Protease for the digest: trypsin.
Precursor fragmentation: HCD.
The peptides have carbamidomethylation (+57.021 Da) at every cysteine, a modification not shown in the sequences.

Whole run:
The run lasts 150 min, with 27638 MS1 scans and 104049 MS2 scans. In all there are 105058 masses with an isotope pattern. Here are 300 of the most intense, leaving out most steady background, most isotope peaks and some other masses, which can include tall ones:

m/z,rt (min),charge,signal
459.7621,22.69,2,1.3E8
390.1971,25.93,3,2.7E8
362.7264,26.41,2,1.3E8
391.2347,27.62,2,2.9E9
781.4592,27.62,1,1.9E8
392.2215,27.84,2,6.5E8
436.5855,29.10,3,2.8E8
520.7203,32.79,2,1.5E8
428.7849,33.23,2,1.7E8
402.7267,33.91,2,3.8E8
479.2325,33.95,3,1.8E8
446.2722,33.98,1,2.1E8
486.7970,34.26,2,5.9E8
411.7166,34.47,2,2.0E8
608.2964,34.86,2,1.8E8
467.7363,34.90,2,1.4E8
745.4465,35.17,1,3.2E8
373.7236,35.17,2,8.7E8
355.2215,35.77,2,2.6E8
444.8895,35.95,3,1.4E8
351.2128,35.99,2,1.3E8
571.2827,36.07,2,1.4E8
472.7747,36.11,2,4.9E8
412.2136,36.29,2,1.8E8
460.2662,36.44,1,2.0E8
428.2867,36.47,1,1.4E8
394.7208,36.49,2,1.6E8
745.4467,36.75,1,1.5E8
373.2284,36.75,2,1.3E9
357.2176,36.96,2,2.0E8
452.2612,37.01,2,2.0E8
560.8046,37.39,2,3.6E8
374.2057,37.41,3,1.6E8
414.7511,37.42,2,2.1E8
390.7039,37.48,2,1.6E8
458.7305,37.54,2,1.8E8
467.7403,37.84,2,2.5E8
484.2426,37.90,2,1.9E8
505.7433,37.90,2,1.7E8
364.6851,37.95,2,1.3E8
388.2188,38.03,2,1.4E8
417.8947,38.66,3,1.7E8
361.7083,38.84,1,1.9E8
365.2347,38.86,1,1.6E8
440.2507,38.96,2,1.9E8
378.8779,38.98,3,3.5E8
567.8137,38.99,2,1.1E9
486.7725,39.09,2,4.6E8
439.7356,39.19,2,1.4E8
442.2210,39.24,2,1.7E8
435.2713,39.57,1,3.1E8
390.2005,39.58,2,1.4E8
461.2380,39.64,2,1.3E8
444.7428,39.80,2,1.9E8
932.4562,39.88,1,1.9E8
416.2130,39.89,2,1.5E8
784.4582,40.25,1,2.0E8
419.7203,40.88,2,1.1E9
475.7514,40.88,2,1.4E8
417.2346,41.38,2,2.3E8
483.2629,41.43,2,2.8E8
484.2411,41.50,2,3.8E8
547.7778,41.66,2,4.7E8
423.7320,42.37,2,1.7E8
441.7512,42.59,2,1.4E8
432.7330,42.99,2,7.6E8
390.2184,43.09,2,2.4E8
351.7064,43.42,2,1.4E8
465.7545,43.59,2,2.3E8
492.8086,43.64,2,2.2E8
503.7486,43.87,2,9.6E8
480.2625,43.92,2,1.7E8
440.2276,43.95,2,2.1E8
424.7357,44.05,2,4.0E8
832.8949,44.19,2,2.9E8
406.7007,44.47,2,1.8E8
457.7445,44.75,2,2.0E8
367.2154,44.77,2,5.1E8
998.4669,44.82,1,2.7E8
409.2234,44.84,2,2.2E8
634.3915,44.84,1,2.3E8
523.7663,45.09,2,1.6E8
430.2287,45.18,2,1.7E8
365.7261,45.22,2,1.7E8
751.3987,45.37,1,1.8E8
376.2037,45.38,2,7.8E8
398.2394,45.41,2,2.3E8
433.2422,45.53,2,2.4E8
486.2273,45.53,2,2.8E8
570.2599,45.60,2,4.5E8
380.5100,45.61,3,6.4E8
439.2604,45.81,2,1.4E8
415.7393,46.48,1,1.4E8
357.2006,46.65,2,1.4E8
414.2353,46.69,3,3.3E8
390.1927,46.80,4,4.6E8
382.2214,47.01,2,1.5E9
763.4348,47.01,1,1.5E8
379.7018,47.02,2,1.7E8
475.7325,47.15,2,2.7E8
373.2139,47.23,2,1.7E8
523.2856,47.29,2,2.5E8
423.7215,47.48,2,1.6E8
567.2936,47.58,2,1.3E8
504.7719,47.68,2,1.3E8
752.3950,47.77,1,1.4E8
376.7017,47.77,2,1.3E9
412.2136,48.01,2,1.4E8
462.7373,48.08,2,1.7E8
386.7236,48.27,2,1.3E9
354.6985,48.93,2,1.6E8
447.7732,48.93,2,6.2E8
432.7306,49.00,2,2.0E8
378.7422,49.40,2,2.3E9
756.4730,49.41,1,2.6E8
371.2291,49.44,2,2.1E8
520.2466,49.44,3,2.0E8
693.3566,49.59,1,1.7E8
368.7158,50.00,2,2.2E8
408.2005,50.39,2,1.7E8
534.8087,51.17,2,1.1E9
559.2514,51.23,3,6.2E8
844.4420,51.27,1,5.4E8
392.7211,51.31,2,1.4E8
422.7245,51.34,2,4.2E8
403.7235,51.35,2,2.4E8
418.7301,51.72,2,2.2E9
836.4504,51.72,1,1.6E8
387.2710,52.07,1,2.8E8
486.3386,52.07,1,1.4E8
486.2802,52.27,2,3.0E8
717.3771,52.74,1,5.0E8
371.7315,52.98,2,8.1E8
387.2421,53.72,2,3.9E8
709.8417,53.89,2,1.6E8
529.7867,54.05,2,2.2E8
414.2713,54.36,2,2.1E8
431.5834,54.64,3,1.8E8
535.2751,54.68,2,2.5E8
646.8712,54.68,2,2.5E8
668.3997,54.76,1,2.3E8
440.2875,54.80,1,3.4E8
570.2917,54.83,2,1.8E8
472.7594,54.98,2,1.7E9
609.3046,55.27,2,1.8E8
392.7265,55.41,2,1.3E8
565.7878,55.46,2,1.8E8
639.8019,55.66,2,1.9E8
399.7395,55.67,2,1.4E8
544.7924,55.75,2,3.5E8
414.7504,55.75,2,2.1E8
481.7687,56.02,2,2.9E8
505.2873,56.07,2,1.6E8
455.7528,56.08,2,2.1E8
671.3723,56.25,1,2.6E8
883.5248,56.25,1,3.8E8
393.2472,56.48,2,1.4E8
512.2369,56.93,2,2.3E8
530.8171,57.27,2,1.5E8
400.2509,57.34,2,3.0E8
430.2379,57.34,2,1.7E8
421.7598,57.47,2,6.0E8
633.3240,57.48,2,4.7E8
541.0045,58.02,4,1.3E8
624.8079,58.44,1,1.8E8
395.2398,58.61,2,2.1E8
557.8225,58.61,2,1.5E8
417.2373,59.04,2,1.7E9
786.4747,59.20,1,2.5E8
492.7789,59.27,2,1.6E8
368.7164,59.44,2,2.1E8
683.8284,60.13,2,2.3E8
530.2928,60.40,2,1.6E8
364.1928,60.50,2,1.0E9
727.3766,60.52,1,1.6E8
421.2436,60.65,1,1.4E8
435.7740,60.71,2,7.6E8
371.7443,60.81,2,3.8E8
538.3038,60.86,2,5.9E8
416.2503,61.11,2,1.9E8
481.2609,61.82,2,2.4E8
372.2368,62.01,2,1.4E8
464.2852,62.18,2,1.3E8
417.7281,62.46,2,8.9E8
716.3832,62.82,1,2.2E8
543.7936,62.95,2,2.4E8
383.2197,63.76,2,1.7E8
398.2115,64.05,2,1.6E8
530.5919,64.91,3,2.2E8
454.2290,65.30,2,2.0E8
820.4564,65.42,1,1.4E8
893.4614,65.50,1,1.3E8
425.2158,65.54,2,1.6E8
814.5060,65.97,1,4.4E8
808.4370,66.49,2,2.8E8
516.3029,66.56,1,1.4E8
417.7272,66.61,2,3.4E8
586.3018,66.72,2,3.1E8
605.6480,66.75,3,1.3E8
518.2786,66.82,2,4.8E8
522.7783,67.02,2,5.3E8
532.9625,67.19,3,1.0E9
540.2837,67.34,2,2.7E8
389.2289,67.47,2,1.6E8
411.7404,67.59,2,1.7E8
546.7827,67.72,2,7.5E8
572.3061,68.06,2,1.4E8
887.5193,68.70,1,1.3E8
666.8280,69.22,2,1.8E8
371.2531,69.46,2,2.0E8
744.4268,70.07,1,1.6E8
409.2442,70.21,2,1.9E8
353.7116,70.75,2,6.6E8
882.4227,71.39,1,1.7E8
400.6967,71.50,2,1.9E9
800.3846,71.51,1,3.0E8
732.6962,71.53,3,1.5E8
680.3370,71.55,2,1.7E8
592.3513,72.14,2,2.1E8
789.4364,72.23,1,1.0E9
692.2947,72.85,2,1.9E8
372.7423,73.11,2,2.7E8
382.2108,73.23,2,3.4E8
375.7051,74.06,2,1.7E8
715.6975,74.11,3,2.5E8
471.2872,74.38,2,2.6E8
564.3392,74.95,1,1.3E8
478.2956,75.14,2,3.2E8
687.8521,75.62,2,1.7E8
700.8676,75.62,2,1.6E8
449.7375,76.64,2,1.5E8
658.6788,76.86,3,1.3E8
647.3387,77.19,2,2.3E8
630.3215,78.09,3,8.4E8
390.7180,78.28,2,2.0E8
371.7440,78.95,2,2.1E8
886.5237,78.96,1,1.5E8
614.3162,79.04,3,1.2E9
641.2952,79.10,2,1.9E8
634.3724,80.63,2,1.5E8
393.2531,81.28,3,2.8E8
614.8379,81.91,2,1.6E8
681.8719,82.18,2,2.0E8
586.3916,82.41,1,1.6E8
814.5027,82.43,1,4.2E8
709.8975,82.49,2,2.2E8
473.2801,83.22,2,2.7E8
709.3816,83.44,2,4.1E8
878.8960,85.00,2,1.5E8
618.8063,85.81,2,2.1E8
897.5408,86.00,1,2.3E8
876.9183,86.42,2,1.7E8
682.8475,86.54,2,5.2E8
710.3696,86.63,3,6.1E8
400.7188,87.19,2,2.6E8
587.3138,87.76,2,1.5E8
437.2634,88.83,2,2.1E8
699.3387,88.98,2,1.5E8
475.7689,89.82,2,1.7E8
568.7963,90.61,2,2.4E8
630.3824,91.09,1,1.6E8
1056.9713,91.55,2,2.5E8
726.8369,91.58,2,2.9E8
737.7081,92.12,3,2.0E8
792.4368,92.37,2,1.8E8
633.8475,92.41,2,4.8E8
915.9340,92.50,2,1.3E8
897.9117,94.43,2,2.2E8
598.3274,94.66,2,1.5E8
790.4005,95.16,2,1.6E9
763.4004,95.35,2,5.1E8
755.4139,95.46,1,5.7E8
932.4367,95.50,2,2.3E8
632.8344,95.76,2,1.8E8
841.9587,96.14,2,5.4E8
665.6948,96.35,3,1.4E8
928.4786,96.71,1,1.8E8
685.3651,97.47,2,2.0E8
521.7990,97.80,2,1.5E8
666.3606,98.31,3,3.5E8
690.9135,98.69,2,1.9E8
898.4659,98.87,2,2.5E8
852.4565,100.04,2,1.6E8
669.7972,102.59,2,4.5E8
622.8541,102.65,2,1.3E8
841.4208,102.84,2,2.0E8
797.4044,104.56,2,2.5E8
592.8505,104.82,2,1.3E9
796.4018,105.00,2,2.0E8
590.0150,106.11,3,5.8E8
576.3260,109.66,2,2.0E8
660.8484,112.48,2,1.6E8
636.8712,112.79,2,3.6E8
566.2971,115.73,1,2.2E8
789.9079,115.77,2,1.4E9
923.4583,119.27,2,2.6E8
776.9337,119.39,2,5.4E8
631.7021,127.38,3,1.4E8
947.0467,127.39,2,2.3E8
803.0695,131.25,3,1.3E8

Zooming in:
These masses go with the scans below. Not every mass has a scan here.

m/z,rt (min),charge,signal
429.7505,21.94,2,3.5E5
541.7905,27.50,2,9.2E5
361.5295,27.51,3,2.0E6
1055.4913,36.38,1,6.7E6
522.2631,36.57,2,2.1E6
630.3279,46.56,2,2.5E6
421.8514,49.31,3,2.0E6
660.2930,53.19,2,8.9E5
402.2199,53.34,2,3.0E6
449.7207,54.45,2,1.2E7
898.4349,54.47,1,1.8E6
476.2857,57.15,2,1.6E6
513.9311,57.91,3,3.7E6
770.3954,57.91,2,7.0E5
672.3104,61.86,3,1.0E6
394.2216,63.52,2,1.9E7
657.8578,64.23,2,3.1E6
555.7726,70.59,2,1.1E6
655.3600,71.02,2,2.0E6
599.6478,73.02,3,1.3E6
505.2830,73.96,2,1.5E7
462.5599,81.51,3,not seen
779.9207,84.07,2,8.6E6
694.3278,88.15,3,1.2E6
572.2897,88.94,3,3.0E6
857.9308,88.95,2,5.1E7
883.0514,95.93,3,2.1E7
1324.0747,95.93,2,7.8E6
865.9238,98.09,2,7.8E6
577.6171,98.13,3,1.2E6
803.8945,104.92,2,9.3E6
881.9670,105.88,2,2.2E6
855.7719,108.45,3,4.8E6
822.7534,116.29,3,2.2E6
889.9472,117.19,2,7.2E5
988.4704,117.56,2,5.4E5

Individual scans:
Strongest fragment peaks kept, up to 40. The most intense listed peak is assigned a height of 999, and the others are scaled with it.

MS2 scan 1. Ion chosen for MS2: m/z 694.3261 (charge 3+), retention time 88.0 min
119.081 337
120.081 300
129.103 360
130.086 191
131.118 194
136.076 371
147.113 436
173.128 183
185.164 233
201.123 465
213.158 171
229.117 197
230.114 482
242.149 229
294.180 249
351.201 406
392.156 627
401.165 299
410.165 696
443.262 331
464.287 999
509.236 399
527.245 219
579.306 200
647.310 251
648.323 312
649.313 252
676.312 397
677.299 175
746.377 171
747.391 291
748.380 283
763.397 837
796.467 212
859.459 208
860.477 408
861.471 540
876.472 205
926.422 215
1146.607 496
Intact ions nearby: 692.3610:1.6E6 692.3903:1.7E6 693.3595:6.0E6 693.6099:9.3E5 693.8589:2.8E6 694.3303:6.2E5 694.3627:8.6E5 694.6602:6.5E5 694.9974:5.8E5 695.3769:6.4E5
First choice: TQENCGELCLLPFKDEK
Conf.: 90%
Labelled peaks: 147.113 y1 | 763.397 y6 | 876.472 y7 | 926.422 y15^2 | 230.114 b2 | 129.103 y1-H2O | 130.086 y1-NH3 | 649.313 y5-NH3 | 746.377 y6-NH3 | 859.459 y7-NH3 | 120.081 immonium F

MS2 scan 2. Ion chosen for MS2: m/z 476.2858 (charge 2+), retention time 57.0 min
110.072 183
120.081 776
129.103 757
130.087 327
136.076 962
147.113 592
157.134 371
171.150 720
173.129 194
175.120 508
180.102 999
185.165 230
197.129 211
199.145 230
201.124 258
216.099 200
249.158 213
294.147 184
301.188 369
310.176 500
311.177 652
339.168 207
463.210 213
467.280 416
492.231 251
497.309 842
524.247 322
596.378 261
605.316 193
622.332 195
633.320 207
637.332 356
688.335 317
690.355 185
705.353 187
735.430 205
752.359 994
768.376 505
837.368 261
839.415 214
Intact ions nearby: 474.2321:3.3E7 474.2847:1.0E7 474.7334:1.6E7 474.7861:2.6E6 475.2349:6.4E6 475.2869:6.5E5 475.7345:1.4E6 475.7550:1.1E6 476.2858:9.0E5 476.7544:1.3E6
First choice: QNIVPVGPK
Conf.: 98%
Labelled peaks: 147.113 y1 | 301.188 y3 | 497.309 y5 | 249.158 y5^2 | 596.378 y6 | 129.103 y1-H2O | 130.087 y1-NH3 | 339.168 b3-NH3 | 467.280 prec-H2O^2
Looks chimeric with: LAYLTDEK (2+), giving 492.231 y4 | 605.316 y5 | 768.376 y6 | 839.415 y7

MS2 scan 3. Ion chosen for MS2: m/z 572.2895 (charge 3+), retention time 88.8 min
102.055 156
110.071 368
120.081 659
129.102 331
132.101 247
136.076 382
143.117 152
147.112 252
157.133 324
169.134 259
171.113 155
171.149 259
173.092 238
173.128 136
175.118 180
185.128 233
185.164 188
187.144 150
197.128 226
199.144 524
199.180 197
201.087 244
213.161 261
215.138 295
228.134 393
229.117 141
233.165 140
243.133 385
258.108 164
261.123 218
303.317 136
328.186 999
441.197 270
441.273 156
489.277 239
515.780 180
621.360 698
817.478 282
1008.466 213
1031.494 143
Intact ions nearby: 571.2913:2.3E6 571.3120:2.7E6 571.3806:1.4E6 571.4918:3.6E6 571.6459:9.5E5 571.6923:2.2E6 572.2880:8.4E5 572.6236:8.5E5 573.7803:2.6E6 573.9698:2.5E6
First choice: AEQEPEVDPVPYITK
Conf.: 90%
Labelled peaks: 147.112 y1 | 621.360 y5 | 817.478 y7 | 201.087 b2 | 129.102 y1-H2O | 173.092 a2 | 102.055 immonium E | 136.076 immonium Y

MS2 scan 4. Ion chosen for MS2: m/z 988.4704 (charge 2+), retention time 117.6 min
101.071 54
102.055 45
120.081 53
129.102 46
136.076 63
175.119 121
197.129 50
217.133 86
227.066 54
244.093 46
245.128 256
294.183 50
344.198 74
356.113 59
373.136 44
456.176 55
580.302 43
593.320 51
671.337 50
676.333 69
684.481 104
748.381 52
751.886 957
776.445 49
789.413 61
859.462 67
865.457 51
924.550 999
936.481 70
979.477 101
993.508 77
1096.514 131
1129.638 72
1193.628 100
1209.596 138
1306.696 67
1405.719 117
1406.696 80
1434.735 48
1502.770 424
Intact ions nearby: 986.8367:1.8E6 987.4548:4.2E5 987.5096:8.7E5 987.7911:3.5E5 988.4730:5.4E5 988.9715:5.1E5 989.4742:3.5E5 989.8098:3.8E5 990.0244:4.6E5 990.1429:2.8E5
First choice: QDETPPVLCFLSTSPER
Conf.: 99%
Labelled peaks: 175.119 y1 | 676.333 y6 | 789.413 y7 | 936.481 y8 | 1096.514 y9 | 1209.596 y10 | 1405.719 y12 | 1502.770 y13 | 751.886 y13^2 | 244.093 b2 | 373.136 b3 | 227.066 b2-NH3 | 356.113 b3-NH3 | 456.176 b4-H2O | 101.071 a1 | 979.477 prec-H2O^2 | 197.129 internal-PV | 294.183 internal-PPV | 102.055 immonium E | 120.081 immonium F

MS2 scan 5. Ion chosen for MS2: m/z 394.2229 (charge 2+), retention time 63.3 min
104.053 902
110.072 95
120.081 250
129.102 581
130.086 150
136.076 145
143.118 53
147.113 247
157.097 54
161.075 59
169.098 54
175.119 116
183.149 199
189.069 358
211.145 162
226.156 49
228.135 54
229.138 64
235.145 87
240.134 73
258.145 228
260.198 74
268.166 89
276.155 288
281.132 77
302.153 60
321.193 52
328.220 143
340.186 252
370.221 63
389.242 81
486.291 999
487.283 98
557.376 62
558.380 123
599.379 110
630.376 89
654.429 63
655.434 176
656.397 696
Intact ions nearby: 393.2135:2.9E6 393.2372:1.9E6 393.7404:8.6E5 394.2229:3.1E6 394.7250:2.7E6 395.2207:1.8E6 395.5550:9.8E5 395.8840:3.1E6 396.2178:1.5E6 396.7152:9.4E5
First choice: MGLPIEK
Conf.: 99%
Labelled peaks: 147.113 y1 | 276.155 y2 | 389.242 y3 | 486.291 y4 | 599.379 y5 | 656.397 y6 | 189.069 b2 | 302.153 b3 | 129.102 y1-H2O | 130.086 y1-NH3 | 258.145 y2-H2O | 161.075 a2 | 183.149 internal-LP-CO | 211.145 internal-LP | 268.166 internal-GLP | 340.186 internal-PIE | 104.053 immonium M

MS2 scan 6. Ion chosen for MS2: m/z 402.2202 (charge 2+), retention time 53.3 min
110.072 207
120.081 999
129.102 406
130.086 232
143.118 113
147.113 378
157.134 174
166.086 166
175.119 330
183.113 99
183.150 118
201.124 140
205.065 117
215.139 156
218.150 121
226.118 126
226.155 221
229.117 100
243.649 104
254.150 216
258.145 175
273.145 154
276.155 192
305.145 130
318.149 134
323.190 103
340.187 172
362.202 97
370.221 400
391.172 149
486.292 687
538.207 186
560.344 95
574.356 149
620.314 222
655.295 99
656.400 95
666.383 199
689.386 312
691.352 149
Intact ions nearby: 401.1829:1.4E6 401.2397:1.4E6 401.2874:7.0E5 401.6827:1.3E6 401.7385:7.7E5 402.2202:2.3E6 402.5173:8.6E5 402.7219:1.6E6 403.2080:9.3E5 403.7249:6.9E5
Relative to scan 5, this peptide measures about 15.99 Da heavier. Shared peaks include that scan's y1, y2, y4 and y6. Shifted by that mass: that scan's b2 to 205.065, b3 to 318.149.
First choice: M(ox)GLPIEK
Conf.: 99%
Labelled peaks: 147.113 y1 | 276.155 y2 | 486.292 y4 | 243.649 y4^2 | 656.400 y6 | 205.065 b2 | 318.149 b3 | 129.102 y1-H2O | 130.086 y1-NH3 | 258.145 y2-H2O | 254.150 b3-CH4SO | 370.221 prec-CH4SO^2 | 340.187 internal-PIE

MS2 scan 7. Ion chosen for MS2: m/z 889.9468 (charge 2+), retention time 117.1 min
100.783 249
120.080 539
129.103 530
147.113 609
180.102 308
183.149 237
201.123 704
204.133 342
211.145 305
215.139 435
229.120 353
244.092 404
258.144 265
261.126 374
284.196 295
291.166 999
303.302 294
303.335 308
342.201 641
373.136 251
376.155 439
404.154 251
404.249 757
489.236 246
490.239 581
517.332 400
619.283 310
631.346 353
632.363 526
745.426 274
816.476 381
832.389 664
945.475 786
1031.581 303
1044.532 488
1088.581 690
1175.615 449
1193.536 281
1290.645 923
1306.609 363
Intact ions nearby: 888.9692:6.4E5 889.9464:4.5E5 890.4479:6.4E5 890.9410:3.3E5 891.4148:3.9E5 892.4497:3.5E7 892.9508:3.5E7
First choice: LDLM(ox)DSGTNALDILSGK
Conf.: 99%
Labelled peaks: 147.113 y1 | 204.133 y2 | 291.166 y3 | 404.249 y4 | 517.332 y5 | 632.363 y6 | 816.476 y8 | 1031.581 y10 | 1088.581 y11 | 1175.615 y12 | 1290.645 y13 | 229.120 b2 | 342.201 b3 | 489.236 b4 | 129.103 y1-H2O | 201.123 a2 | 258.144 internal-LSG | 261.126 internal-LM(ox) | 376.155 internal-DLM(ox)

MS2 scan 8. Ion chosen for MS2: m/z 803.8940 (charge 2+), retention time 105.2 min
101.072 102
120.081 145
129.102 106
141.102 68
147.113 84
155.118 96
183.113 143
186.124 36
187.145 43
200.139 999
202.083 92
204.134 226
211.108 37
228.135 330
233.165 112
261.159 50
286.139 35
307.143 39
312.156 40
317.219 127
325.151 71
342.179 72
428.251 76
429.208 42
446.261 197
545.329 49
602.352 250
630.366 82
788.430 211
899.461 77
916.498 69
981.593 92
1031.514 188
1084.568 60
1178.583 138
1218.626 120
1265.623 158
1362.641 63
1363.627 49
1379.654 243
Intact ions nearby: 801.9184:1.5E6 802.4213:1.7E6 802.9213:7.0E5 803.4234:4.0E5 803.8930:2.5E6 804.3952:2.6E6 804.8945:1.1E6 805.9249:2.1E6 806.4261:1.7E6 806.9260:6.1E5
First choice: NINSFDQWGVELGK
Conf.: 99%
Labelled peaks: 147.113 y1 | 204.134 y2 | 317.219 y3 | 446.261 y4 | 545.329 y5 | 602.352 y6 | 788.430 y7 | 916.498 y8 | 1031.514 y9 | 1178.583 y10 | 1265.623 y11 | 1379.654 y12 | 228.135 b2 | 342.179 b3 | 429.208 b4 | 129.102 y1-H2O | 186.124 y2-H2O | 428.251 y4-H2O | 899.461 y8-NH3 | 1362.641 y12-NH3 | 211.108 b2-NH3 | 325.151 b3-NH3 | 200.139 a2 | 202.083 internal-NS | 286.139 internal-GVE | 101.072 immonium Q | 120.081 immonium F

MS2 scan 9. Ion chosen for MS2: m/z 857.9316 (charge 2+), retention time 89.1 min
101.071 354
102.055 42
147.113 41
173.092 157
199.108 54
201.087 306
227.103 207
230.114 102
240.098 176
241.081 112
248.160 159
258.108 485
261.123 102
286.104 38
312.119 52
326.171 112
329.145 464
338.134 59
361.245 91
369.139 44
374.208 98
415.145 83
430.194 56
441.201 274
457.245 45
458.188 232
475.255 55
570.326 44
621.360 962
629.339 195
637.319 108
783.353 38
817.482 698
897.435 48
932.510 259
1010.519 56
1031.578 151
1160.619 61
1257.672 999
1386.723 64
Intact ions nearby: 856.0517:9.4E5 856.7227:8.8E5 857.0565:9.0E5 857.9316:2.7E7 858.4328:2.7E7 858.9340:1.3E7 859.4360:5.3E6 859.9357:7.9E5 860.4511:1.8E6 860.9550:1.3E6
Same neutral mass as scan 3, in a different charge state and at about the same time. Recurring here: that scan's b2, y1, y5 and y7.
First choice: AEQEPEVDPVPYITK
Conf.: 99%
Labelled peaks: 147.113 y1 | 248.160 y2 | 361.245 y3 | 621.360 y5 | 817.482 y7 | 932.510 y8 | 1031.578 y9 | 1160.619 y10 | 1257.672 y11 | 629.339 y11^2 | 1386.723 y12 | 201.087 b2 | 329.145 b3 | 458.188 b4 | 783.353 b7 | 312.119 b3-NH3 | 173.092 a2 | 430.194 a4 | 199.108 internal-EP-CO | 227.103 internal-EP | 230.114 internal-EQ-CO | 240.098 internal-EQ-H2O | 258.108 internal-EQ | 261.123 internal-PY | 326.171 internal-PEV | 374.208 internal-PYI | 441.201 internal-PEVD | 457.245 internal-PVPY | 475.255 internal-PYIT | 570.326 internal-PVPYI | 637.319 internal-PEVDPV | 101.071 immonium Q | 102.055 immonium E

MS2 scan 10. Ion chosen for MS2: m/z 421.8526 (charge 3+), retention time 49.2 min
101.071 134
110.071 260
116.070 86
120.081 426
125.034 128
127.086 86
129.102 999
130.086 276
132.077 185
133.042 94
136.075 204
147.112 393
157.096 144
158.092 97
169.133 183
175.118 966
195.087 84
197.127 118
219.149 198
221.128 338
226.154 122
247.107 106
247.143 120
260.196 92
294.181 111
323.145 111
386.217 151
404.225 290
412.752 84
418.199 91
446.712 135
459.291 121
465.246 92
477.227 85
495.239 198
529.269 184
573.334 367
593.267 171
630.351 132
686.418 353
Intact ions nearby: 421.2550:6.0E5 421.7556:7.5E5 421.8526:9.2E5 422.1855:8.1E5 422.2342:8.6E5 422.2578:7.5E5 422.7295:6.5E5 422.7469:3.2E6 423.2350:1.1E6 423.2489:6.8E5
First choice: NCPGHCLMFK
Conf.: 99%
Labelled peaks: 147.112 y1 | 294.181 y2 | 418.199 y6^2 | 446.712 y7^2 | 495.239 y8^2 | 129.102 y1-H2O | 130.086 y1-NH3 | 110.071 immonium H | 120.081 immonium F | 133.042 immonium C(cam)

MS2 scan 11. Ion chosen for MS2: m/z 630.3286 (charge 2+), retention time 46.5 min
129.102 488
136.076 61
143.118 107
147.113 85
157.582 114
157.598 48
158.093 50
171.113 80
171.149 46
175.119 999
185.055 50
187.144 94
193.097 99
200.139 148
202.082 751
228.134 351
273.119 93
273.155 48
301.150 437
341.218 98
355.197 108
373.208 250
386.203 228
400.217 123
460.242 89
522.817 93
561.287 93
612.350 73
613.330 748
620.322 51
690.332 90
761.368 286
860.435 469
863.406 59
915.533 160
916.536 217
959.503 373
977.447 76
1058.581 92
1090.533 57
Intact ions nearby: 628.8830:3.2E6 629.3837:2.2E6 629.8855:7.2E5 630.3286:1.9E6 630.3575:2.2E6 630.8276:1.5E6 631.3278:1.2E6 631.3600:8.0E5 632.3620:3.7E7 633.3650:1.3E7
First choice: SNVVVAETSPEK
Conf.: 99%
Labelled peaks: 147.113 y1 | 373.208 y3 | 460.242 y4 | 561.287 y5 | 690.332 y6 | 761.368 y7 | 860.435 y8 | 959.503 y9 | 1058.581 y10 | 202.082 b2 | 301.150 b3 | 400.217 b4 | 129.102 y1-H2O | 355.197 y3-H2O | 185.055 b2-NH3 | 273.155 a3
Looks chimeric with: AVLNNESTDAVK (2+), giving 171.113 b2 | 620.322 y6 | 863.406 y8 | 977.447 y9 | 1090.533 y10

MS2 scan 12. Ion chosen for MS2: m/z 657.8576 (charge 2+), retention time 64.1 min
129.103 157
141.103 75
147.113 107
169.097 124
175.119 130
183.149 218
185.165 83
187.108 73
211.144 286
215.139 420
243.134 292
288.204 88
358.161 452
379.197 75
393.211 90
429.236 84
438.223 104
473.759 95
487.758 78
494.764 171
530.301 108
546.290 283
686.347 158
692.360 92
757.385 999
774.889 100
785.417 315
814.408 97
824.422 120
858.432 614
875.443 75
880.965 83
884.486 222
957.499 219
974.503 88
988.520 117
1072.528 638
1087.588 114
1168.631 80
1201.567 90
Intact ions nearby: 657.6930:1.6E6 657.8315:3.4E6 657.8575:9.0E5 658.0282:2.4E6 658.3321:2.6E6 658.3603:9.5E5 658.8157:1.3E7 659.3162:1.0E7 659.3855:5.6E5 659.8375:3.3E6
First choice: PALNNLSSVTGNK
Conf.: 60%
Could also be: other [40%]
Labelled peaks: 147.113 y1 | 692.360 y7 | 169.097 b2 | 129.103 y1-H2O | 379.197 b4-NH3 | 141.103 a2

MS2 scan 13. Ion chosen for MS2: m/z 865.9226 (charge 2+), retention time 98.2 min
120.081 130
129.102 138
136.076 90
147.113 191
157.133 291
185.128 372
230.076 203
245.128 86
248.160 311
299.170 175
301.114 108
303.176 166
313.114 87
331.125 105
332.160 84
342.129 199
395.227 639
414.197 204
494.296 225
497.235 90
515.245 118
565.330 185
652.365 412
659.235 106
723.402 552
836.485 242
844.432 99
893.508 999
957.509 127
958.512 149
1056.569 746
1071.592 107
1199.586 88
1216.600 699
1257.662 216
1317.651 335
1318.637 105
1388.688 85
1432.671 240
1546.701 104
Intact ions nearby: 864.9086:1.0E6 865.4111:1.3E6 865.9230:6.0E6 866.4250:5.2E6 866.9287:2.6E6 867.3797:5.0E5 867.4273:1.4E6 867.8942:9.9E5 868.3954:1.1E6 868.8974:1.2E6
First choice: LANDTCYGLASAVFTK
Conf.: 99%
Labelled peaks: 147.113 y1 | 248.160 y2 | 395.227 y3 | 494.296 y4 | 565.330 y5 | 652.365 y6 | 723.402 y7 | 836.485 y8 | 893.508 y9 | 1056.569 y10 | 1216.600 y11 | 1317.651 y12 | 1432.671 y13 | 185.128 b2 | 299.170 b3 | 414.197 b4 | 515.245 b5 | 129.102 y1-H2O | 497.235 b5-H2O | 157.133 a2 | 230.076 internal-ND | 301.114 internal-AND | 313.114 internal-NDT-H2O | 331.125 internal-NDT | 120.081 immonium F | 136.076 immonium Y

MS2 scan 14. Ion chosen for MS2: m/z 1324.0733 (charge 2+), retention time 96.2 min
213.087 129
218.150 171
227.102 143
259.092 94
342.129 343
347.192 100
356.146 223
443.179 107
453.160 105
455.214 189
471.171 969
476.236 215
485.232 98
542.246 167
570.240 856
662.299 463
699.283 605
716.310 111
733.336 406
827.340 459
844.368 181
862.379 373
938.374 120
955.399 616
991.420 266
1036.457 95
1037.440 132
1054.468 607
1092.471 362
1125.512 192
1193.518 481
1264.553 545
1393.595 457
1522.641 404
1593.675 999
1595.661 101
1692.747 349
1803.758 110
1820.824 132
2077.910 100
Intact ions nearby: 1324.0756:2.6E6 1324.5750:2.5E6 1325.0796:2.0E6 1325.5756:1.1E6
First choice: DPEEVEQQVAEEATTEEAGEEEAK
Conf.: 99%
Labelled peaks: 218.150 y2 | 347.192 y3 | 476.236 y4 | 662.299 y6 | 733.336 y7 | 862.379 y8 | 991.420 y9 | 1092.471 y10 | 1193.518 y11 | 1264.553 y12 | 1393.595 y13 | 1522.641 y14 | 1593.675 y15 | 1692.747 y16 | 2077.910 y19 | 213.087 b2 | 342.129 b3 | 471.171 b4 | 570.240 b5 | 699.283 b6 | 827.340 b7 | 955.399 b8 | 1054.468 b9 | 1125.512 b10 | 716.310 y7-NH3 | 844.368 y8-H2O | 453.160 b4-H2O | 938.374 b8-NH3 | 1036.457 b9-H2O | 1037.440 b9-NH3 | 443.179 a4 | 542.246 a5 | 227.102 internal-PE | 259.092 internal-EE | 356.146 internal-PEE | 455.214 internal-PEEV | 485.232 internal-VEQQ

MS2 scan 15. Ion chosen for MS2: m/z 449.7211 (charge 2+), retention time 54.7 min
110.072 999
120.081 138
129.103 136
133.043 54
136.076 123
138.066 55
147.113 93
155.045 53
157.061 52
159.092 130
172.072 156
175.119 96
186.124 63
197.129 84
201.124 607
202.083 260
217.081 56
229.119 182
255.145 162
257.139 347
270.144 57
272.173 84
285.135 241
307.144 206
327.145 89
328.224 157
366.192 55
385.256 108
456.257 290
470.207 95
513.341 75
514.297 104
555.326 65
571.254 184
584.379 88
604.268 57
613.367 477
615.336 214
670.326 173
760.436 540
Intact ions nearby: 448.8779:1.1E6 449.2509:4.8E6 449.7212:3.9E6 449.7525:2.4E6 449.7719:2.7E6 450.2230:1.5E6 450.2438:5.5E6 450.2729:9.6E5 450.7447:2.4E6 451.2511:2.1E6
First choice: DLVTYCK
Conf.: 99%
Labelled peaks: 147.113 y1 | 307.144 y2 | 470.207 y3 | 571.254 y4 | 670.326 y5 | 229.119 b2 | 129.103 y1-H2O | 201.124 a2 | 133.043 immonium C(cam) | 136.076 immonium Y

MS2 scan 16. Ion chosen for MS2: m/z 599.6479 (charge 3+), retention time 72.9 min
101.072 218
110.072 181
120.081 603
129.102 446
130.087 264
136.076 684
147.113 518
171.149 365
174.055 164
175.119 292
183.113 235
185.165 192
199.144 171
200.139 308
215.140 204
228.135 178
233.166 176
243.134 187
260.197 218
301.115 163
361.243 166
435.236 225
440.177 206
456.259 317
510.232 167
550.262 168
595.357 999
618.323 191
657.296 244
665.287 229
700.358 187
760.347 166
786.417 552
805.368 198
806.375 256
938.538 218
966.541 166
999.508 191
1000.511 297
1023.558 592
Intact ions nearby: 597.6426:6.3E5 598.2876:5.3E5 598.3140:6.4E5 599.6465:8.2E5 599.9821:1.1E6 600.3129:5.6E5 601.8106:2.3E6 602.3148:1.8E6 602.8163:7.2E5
First choice: QVNDAFVGGSNIPHTLK
Conf.: 90%
Labelled peaks: 147.113 y1 | 260.197 y2 | 361.243 y3 | 595.357 y5 | 966.541 y9 | 1023.558 y10 | 228.135 b2 | 129.102 y1-H2O | 130.087 y1-NH3 | 440.177 b4-NH3 | 510.232 b5-H2O | 657.296 b6-H2O | 101.072 a1 | 200.139 a2 | 215.140 internal-TL | 301.115 internal-NDA | 110.072 immonium H | 120.081 immonium F

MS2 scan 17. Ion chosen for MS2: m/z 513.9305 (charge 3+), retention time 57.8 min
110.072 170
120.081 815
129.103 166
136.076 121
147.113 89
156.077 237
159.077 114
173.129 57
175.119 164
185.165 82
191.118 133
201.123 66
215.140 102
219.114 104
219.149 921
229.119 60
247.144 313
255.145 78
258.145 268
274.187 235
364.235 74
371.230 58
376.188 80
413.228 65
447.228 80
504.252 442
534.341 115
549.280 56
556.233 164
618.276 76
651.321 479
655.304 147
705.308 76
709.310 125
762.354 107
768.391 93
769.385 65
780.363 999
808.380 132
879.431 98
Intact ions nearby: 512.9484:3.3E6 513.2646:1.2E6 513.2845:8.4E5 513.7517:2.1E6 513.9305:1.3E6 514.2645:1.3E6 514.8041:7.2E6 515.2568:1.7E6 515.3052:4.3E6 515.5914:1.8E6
First choice: LLHVAVSDSNDDVR
Conf.: 90%
Labelled peaks: 175.119 y1 | 274.187 y2 | 618.276 y5 | 705.308 y6 | 364.235 b3 | 534.341 b5 | 110.072 immonium H

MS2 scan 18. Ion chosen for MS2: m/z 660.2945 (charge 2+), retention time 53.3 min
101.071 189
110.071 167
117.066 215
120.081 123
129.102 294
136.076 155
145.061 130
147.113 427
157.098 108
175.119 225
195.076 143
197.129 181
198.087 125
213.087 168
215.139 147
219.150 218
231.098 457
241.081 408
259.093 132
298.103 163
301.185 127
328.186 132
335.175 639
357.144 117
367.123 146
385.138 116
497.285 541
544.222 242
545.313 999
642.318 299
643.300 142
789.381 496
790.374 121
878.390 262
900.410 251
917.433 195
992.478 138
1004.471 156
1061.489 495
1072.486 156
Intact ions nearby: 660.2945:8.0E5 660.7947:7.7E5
First choice: EEGSQEDPIGMK
Conf.: 99%
Labelled peaks: 147.113 y1 | 335.175 y3 | 545.313 y5 | 789.381 y7 | 917.433 y8 | 1004.471 y9 | 1061.489 y10 | 259.093 b2 | 129.102 y1-H2O | 900.410 y8-NH3 | 241.081 b2-H2O | 298.103 b3-H2O | 385.138 b4-H2O | 231.098 a2 | 117.066 internal-GS-CO | 145.061 internal-GS | 213.087 internal-DP | 101.071 immonium Q

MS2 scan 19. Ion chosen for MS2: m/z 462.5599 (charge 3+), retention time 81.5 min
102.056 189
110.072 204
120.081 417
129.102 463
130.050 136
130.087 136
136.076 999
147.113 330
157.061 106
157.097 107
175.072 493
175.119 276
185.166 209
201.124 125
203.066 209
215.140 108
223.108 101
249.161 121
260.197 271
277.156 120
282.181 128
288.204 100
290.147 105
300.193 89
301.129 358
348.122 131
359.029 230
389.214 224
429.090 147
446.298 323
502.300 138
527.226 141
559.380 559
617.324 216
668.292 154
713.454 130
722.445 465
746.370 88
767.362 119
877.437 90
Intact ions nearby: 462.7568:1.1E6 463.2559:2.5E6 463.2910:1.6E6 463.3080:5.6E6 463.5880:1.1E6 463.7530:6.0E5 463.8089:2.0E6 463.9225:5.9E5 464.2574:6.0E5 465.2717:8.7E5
First choice: HYPEIEDLVDR
Conf.: 99%
Labelled peaks: 175.119 y1 | 290.147 y2 | 389.214 y3 | 502.300 y4 | 617.324 y5 | 746.370 y6 | 301.129 b2 | 527.226 b4 | 102.056 immonium E | 110.072 immonium H | 136.076 immonium Y

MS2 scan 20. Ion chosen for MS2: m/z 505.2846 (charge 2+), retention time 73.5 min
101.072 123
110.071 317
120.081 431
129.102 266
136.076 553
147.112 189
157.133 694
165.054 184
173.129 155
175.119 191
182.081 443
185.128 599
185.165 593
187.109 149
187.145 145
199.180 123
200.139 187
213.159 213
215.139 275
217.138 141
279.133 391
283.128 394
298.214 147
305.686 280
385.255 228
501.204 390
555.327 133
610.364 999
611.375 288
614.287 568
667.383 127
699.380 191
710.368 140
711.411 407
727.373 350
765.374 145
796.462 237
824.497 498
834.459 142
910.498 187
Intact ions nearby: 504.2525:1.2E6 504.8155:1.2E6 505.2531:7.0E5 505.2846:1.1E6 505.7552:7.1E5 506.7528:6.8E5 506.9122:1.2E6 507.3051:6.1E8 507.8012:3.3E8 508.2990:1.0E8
First choice: VSIAEIYSK
Conf.: 90%
Labelled peaks: 147.112 y1 | 710.368 y6 | 910.498 y8 | 187.109 b2 | 129.102 y1-H2O | 136.076 immonium Y

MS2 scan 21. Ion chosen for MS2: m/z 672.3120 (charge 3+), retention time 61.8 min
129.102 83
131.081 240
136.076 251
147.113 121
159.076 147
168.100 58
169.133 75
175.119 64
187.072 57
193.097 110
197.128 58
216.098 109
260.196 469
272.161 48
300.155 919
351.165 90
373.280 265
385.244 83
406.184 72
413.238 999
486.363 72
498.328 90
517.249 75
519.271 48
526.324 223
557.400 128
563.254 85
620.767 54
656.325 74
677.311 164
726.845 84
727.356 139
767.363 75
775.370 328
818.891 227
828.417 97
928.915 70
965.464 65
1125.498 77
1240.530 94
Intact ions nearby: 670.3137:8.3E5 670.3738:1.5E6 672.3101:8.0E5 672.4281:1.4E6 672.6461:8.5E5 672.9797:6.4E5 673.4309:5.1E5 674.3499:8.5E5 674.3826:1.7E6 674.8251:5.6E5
First choice: SAGYSPVLDCHTAHIACR
Conf.: 99%
Labelled peaks: 175.119 y1 | 406.184 y3 | 519.271 y4 | 656.325 y5 | 727.356 y6 | 828.417 y7 | 965.464 y8 | 1125.498 y9 | 1240.530 y10 | 620.767 y10^2 | 677.311 y11^2 | 726.845 y12^2 | 775.370 y13^2 | 818.891 y14^2 | 928.915 y16^2 | 159.076 b2 | 216.098 b3 | 563.254 b6 | 131.081 a2 | 136.076 immonium Y

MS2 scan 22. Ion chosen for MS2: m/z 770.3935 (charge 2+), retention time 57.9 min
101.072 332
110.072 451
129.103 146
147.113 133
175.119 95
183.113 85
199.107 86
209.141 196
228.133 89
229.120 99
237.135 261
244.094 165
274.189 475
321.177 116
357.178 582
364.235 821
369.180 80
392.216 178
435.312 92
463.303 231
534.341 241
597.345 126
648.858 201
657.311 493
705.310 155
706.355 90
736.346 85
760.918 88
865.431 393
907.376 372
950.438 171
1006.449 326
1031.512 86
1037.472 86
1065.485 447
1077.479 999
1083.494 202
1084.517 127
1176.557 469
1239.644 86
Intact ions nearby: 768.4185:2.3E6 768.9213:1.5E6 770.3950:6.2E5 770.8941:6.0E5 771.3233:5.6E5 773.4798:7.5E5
Same neutral mass as scan 17, in a different charge state and at about the same time. The peaks in common include scan 17's b3, b5, y1, y2 and y6.
First choice: LLHVAVSDSNDDVR
Conf.: 99%
Labelled peaks: 175.119 y1 | 274.189 y2 | 705.310 y6 | 907.376 y8 | 1006.449 y9 | 1077.479 y10 | 1176.557 y11 | 657.311 y12^2 | 364.235 b3 | 463.303 b4 | 534.341 b5 | 209.141 internal-HV-CO | 237.135 internal-HV | 110.072 immonium H

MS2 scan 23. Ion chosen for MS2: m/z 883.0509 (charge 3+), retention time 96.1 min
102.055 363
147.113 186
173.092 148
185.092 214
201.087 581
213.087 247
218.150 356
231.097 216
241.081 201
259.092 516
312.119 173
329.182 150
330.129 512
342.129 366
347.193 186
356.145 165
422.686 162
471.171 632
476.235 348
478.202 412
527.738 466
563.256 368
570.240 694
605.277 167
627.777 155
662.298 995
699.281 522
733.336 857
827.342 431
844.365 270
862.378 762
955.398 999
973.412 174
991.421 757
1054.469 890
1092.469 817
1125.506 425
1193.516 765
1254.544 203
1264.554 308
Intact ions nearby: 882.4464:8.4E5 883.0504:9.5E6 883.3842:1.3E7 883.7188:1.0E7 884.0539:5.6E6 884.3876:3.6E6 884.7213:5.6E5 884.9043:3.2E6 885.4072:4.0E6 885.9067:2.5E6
The same neutral mass as scan 14, in a different charge state and at about the same time. Recurring here: that scan's y4, y6, y7, y8, y9, y10, y11 and y12.
First choice: DPEEVEQQVAEEATTEEAGEEEAK
Conf.: 85%
Could also be: PDEEVEQQVAEEATTEEAGEEEAK [15%]
Two adjacent residues could be the other way round.
Labelled peaks (top candidate): 147.113 y1 | 218.150 y2 | 347.193 y3 | 476.235 y4 | 605.277 y5 | 662.298 y6 | 733.336 y7 | 862.378 y8 | 991.421 y9 | 1092.469 y10 | 1193.516 y11 | 1264.554 y12 | 213.087 b2 | 342.129 b3 | 471.171 b4 | 570.240 b5 | 699.281 b6 | 827.342 b7 | 955.398 b8 | 1054.469 b9 | 1125.506 b10 | 1254.544 b11 | 329.182 y3-H2O | 844.365 y8-H2O | 422.686 y8-H2O^2 | 973.412 y9-H2O | 185.092 a2 | 173.092 internal-AT | 201.087 internal-AE | 231.097 internal-TE | 241.081 internal-EE-H2O | 259.092 internal-EE | 312.119 internal-AEE-H2O | 330.129 internal-AEE | 356.145 internal-PEE | 102.055 immonium E

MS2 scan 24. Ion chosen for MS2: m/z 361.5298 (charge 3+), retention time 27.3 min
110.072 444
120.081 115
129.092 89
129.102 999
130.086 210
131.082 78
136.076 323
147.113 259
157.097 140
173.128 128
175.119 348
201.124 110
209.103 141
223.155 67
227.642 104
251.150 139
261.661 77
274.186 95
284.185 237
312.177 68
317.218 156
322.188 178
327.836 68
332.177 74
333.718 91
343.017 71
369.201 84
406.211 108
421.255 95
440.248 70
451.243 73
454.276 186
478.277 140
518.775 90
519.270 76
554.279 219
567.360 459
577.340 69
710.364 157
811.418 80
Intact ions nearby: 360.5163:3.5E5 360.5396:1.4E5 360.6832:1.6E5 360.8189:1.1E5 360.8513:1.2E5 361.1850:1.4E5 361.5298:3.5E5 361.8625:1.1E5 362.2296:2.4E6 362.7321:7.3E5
First choice: LSATGVNAHGR
Conf.: 98%
Labelled peaks: 175.119 y1 | 369.201 y3 | 554.279 y5 | 710.364 y7 | 811.418 y8 | 406.211 y8^2 | 201.124 b2 | 173.128 a2 | 110.072 immonium H

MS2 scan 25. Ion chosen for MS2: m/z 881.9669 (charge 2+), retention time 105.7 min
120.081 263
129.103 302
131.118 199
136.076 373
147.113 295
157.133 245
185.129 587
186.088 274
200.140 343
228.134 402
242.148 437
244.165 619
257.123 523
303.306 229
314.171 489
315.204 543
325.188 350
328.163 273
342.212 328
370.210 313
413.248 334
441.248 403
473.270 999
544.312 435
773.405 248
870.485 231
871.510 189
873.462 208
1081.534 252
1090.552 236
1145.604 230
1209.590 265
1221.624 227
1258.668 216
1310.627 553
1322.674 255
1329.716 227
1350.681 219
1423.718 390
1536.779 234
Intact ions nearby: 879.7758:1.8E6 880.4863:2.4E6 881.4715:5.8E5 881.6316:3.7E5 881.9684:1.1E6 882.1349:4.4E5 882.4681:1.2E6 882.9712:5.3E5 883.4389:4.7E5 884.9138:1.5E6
First choice: IAEVETSFLSEAEIPK
Conf.: 90%
Labelled peaks: 147.113 y1 | 244.165 y2 | 773.405 y7 | 1350.681 y12 | 185.129 b2 | 314.171 b3 | 129.103 y1-H2O | 157.133 a2 | 120.081 immonium F

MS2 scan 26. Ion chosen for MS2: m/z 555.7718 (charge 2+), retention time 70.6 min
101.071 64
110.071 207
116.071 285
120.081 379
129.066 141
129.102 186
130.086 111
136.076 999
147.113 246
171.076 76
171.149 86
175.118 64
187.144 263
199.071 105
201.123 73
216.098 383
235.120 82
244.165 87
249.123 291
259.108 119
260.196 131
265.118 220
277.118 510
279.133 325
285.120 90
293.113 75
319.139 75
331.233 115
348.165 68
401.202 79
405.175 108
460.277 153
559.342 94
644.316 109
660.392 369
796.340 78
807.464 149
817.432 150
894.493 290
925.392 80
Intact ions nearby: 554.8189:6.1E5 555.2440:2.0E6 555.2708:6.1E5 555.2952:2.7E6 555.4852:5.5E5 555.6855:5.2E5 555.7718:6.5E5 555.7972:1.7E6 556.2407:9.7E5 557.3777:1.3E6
First choice: YEDIEAELK picked at isotope +1
Conf.: 80%
Could also be: other [20%]
Labelled peaks: 147.113 y1 | 260.196 y2 | 460.277 y4 | 817.432 y7 | 293.113 b2 | 129.102 y1-H2O | 130.086 y1-NH3 | 265.118 a2 | 136.076 immonium Y

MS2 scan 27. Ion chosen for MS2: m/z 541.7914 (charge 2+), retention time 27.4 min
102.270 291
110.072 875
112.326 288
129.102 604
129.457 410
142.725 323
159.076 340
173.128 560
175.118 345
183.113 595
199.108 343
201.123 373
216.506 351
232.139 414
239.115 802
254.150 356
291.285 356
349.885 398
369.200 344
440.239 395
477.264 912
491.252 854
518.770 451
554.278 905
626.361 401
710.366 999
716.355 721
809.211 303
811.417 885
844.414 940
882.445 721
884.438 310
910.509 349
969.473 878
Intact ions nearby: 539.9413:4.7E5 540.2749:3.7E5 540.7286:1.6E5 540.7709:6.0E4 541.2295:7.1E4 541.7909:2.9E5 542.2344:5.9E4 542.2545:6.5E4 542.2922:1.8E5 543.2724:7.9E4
The same neutral mass as scan 24, in a different charge state and at about the same time. The peaks in common include that scan's b2, y1, y3, y5, y7 and y8.
First choice: LSATGVNAHGR
Conf.: 99%
Labelled peaks: 175.118 y1 | 232.139 y2 | 369.200 y3 | 440.239 y4 | 554.278 y5 | 710.366 y7 | 811.417 y8 | 882.445 y9 | 969.473 y10 | 201.123 b2 | 183.113 b2-H2O | 254.150 b3-H2O | 173.128 a2 | 159.076 internal-SA | 110.072 immonium H

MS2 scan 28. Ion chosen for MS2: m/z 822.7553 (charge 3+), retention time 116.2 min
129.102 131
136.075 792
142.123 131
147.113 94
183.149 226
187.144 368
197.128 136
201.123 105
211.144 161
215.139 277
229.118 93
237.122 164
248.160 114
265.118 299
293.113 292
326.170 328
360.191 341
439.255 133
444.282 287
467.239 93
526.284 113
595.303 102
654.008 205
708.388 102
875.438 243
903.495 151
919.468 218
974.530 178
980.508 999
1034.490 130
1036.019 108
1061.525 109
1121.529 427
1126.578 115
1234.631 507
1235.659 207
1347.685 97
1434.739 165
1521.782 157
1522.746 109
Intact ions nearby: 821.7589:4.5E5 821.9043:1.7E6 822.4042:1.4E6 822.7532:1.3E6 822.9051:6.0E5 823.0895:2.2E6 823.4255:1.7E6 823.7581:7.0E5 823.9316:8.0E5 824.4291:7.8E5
First choice: LTYEPIDLSSILSDGEEKEVTK
Conf.: 99%
Labelled peaks: 147.113 y1 | 248.160 y2 | 919.468 y8 | 1034.490 y9 | 1121.529 y10 | 1234.631 y11 | 1347.685 y12 | 1434.739 y13 | 1521.782 y14 | 875.438 y16^2 | 980.508 y18^2 | 1126.578 y20^2 | 215.139 b2 | 129.102 y1-H2O | 1036.019 y19-H2O^2 | 197.128 b2-H2O | 360.191 b3-H2O | 187.144 a2 | 183.149 internal-PI-CO | 201.123 internal-LS | 211.144 internal-PI | 229.118 internal-ID | 237.122 internal-TY-CO | 265.118 internal-TY | 293.113 internal-YE | 326.170 internal-PID | 439.255 internal-PIDL | 526.284 internal-PIDLS | 136.075 immonium Y

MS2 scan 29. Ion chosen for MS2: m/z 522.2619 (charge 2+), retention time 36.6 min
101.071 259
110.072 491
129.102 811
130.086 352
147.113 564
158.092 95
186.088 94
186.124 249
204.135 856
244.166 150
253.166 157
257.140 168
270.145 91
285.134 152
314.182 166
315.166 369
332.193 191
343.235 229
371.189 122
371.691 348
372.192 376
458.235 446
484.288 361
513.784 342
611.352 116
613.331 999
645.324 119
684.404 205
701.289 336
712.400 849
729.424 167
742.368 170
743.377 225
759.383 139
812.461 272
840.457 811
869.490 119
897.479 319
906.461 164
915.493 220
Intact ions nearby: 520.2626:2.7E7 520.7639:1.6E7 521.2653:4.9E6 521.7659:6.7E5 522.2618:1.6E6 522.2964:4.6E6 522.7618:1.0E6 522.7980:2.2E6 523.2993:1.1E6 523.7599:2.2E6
First choice: HFDTAEPVK
Conf.: 98%
Labelled peaks: 147.113 y1 | 343.235 y3 | 759.383 y7 | 906.461 y8 | 285.134 b2 | 701.289 b6 | 129.102 y1-H2O | 130.086 y1-NH3 | 742.368 y7-NH3 | 371.189 y7-H2O^2 | 257.140 a2 | 110.072 immonium H

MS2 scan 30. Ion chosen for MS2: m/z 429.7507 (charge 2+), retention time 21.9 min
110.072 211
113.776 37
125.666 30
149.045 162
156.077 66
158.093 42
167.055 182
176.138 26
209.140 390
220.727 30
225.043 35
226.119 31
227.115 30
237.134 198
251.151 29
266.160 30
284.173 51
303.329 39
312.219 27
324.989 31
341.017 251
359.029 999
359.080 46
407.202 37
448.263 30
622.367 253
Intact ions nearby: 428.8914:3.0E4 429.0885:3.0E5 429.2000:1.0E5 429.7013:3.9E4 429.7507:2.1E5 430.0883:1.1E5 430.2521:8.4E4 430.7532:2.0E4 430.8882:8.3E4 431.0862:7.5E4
First choice: HVPQLHK
Conf.: 75%
Could also be: other [25%]
Labelled peaks: 284.173 y2 | 622.367 y5 | 237.134 b2 | 266.160 y2-H2O | 209.140 a2 | 110.072 immonium H

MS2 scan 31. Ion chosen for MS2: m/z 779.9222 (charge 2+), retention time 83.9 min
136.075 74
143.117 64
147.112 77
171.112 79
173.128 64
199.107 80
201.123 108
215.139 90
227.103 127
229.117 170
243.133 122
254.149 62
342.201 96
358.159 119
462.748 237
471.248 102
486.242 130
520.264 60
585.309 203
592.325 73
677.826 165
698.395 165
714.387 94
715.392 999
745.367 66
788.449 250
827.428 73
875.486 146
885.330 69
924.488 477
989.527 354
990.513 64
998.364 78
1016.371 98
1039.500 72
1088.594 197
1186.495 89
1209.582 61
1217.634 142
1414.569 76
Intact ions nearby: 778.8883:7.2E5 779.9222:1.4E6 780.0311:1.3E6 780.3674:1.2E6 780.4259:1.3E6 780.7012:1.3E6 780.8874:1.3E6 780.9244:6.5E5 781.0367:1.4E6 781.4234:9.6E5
First choice: IDIEVNSPVSGTVTK
Conf.: 99%
Labelled peaks: 147.112 y1 | 592.325 y6 | 788.449 y8 | 875.486 y9 | 989.527 y10 | 1088.594 y11 | 1217.634 y12 | 229.117 b2 | 342.201 b3 | 471.248 b4 | 201.123 a2 | 358.159 internal-DIE

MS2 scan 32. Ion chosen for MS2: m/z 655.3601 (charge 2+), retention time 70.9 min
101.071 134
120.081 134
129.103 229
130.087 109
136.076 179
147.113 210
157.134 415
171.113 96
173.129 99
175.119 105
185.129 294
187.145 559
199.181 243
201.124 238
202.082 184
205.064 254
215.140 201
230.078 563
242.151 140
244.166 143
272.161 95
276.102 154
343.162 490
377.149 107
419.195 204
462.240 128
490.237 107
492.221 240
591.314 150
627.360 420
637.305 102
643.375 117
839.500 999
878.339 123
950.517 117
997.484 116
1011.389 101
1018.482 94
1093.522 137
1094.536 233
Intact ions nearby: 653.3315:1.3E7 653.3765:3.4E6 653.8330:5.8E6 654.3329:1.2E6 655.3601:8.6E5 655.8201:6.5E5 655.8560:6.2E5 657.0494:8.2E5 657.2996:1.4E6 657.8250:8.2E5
First choice: NDLQPVLNATPK
Conf.: 99%
Labelled peaks: 147.113 y1 | 244.166 y2 | 643.375 y6 | 839.500 y8 | 230.078 b2 | 343.162 b3 | 129.103 y1-H2O | 130.087 y1-NH3 | 202.082 a2 | 101.071 immonium Q

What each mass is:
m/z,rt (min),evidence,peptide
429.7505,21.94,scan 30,HVPQLHK (uncertain)
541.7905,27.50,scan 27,LSATGVNAHGR
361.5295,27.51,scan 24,LSATGVNAHGR
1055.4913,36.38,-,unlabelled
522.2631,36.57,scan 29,HFDTAEPVK
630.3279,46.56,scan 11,SNVVVAETSPEK
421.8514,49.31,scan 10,NCPGHCLMFK
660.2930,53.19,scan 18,EEGSQEDPIGMK
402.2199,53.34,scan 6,M(ox)GLPIEK
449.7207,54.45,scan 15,DLVTYCK
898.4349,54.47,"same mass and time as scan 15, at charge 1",DLVTYCK
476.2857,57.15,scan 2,QNIVPVGPK
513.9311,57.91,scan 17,LLHVAVSDSNDDVR
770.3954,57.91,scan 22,LLHVAVSDSNDDVR
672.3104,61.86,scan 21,SAGYSPVLDCHTAHIACR
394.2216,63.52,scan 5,MGLPIEK
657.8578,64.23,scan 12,PALNNLSSVTGNK (uncertain)
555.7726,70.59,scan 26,YEDIEAELK picked at isotope +1 (uncertain)
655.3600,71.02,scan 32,NDLQPVLNATPK
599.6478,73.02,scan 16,QVNDAFVGGSNIPHTLK
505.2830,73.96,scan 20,VSIAEIYSK
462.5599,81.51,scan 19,HYPEIEDLVDR
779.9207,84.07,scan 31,IDIEVNSPVSGTVTK
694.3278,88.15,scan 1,TQENCGELCLLPFKDEK
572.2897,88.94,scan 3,AEQEPEVDPVPYITK
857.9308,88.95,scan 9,AEQEPEVDPVPYITK
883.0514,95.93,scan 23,DPEEVEQQVAEEATTEEAGEEEAK
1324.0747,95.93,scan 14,DPEEVEQQVAEEATTEEAGEEEAK
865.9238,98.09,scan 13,LANDTCYGLASAVFTK
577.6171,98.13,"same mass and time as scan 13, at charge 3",LANDTCYGLASAVFTK
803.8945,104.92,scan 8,NINSFDQWGVELGK
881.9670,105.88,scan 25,IAEVETSFLSEAEIPK
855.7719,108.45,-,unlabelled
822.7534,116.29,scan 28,LTYEPIDLSSILSDGEEKEVTK
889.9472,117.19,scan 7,LDLM(ox)DSGTNALDILSGK
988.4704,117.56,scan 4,QDETPPVLCFLSTSPER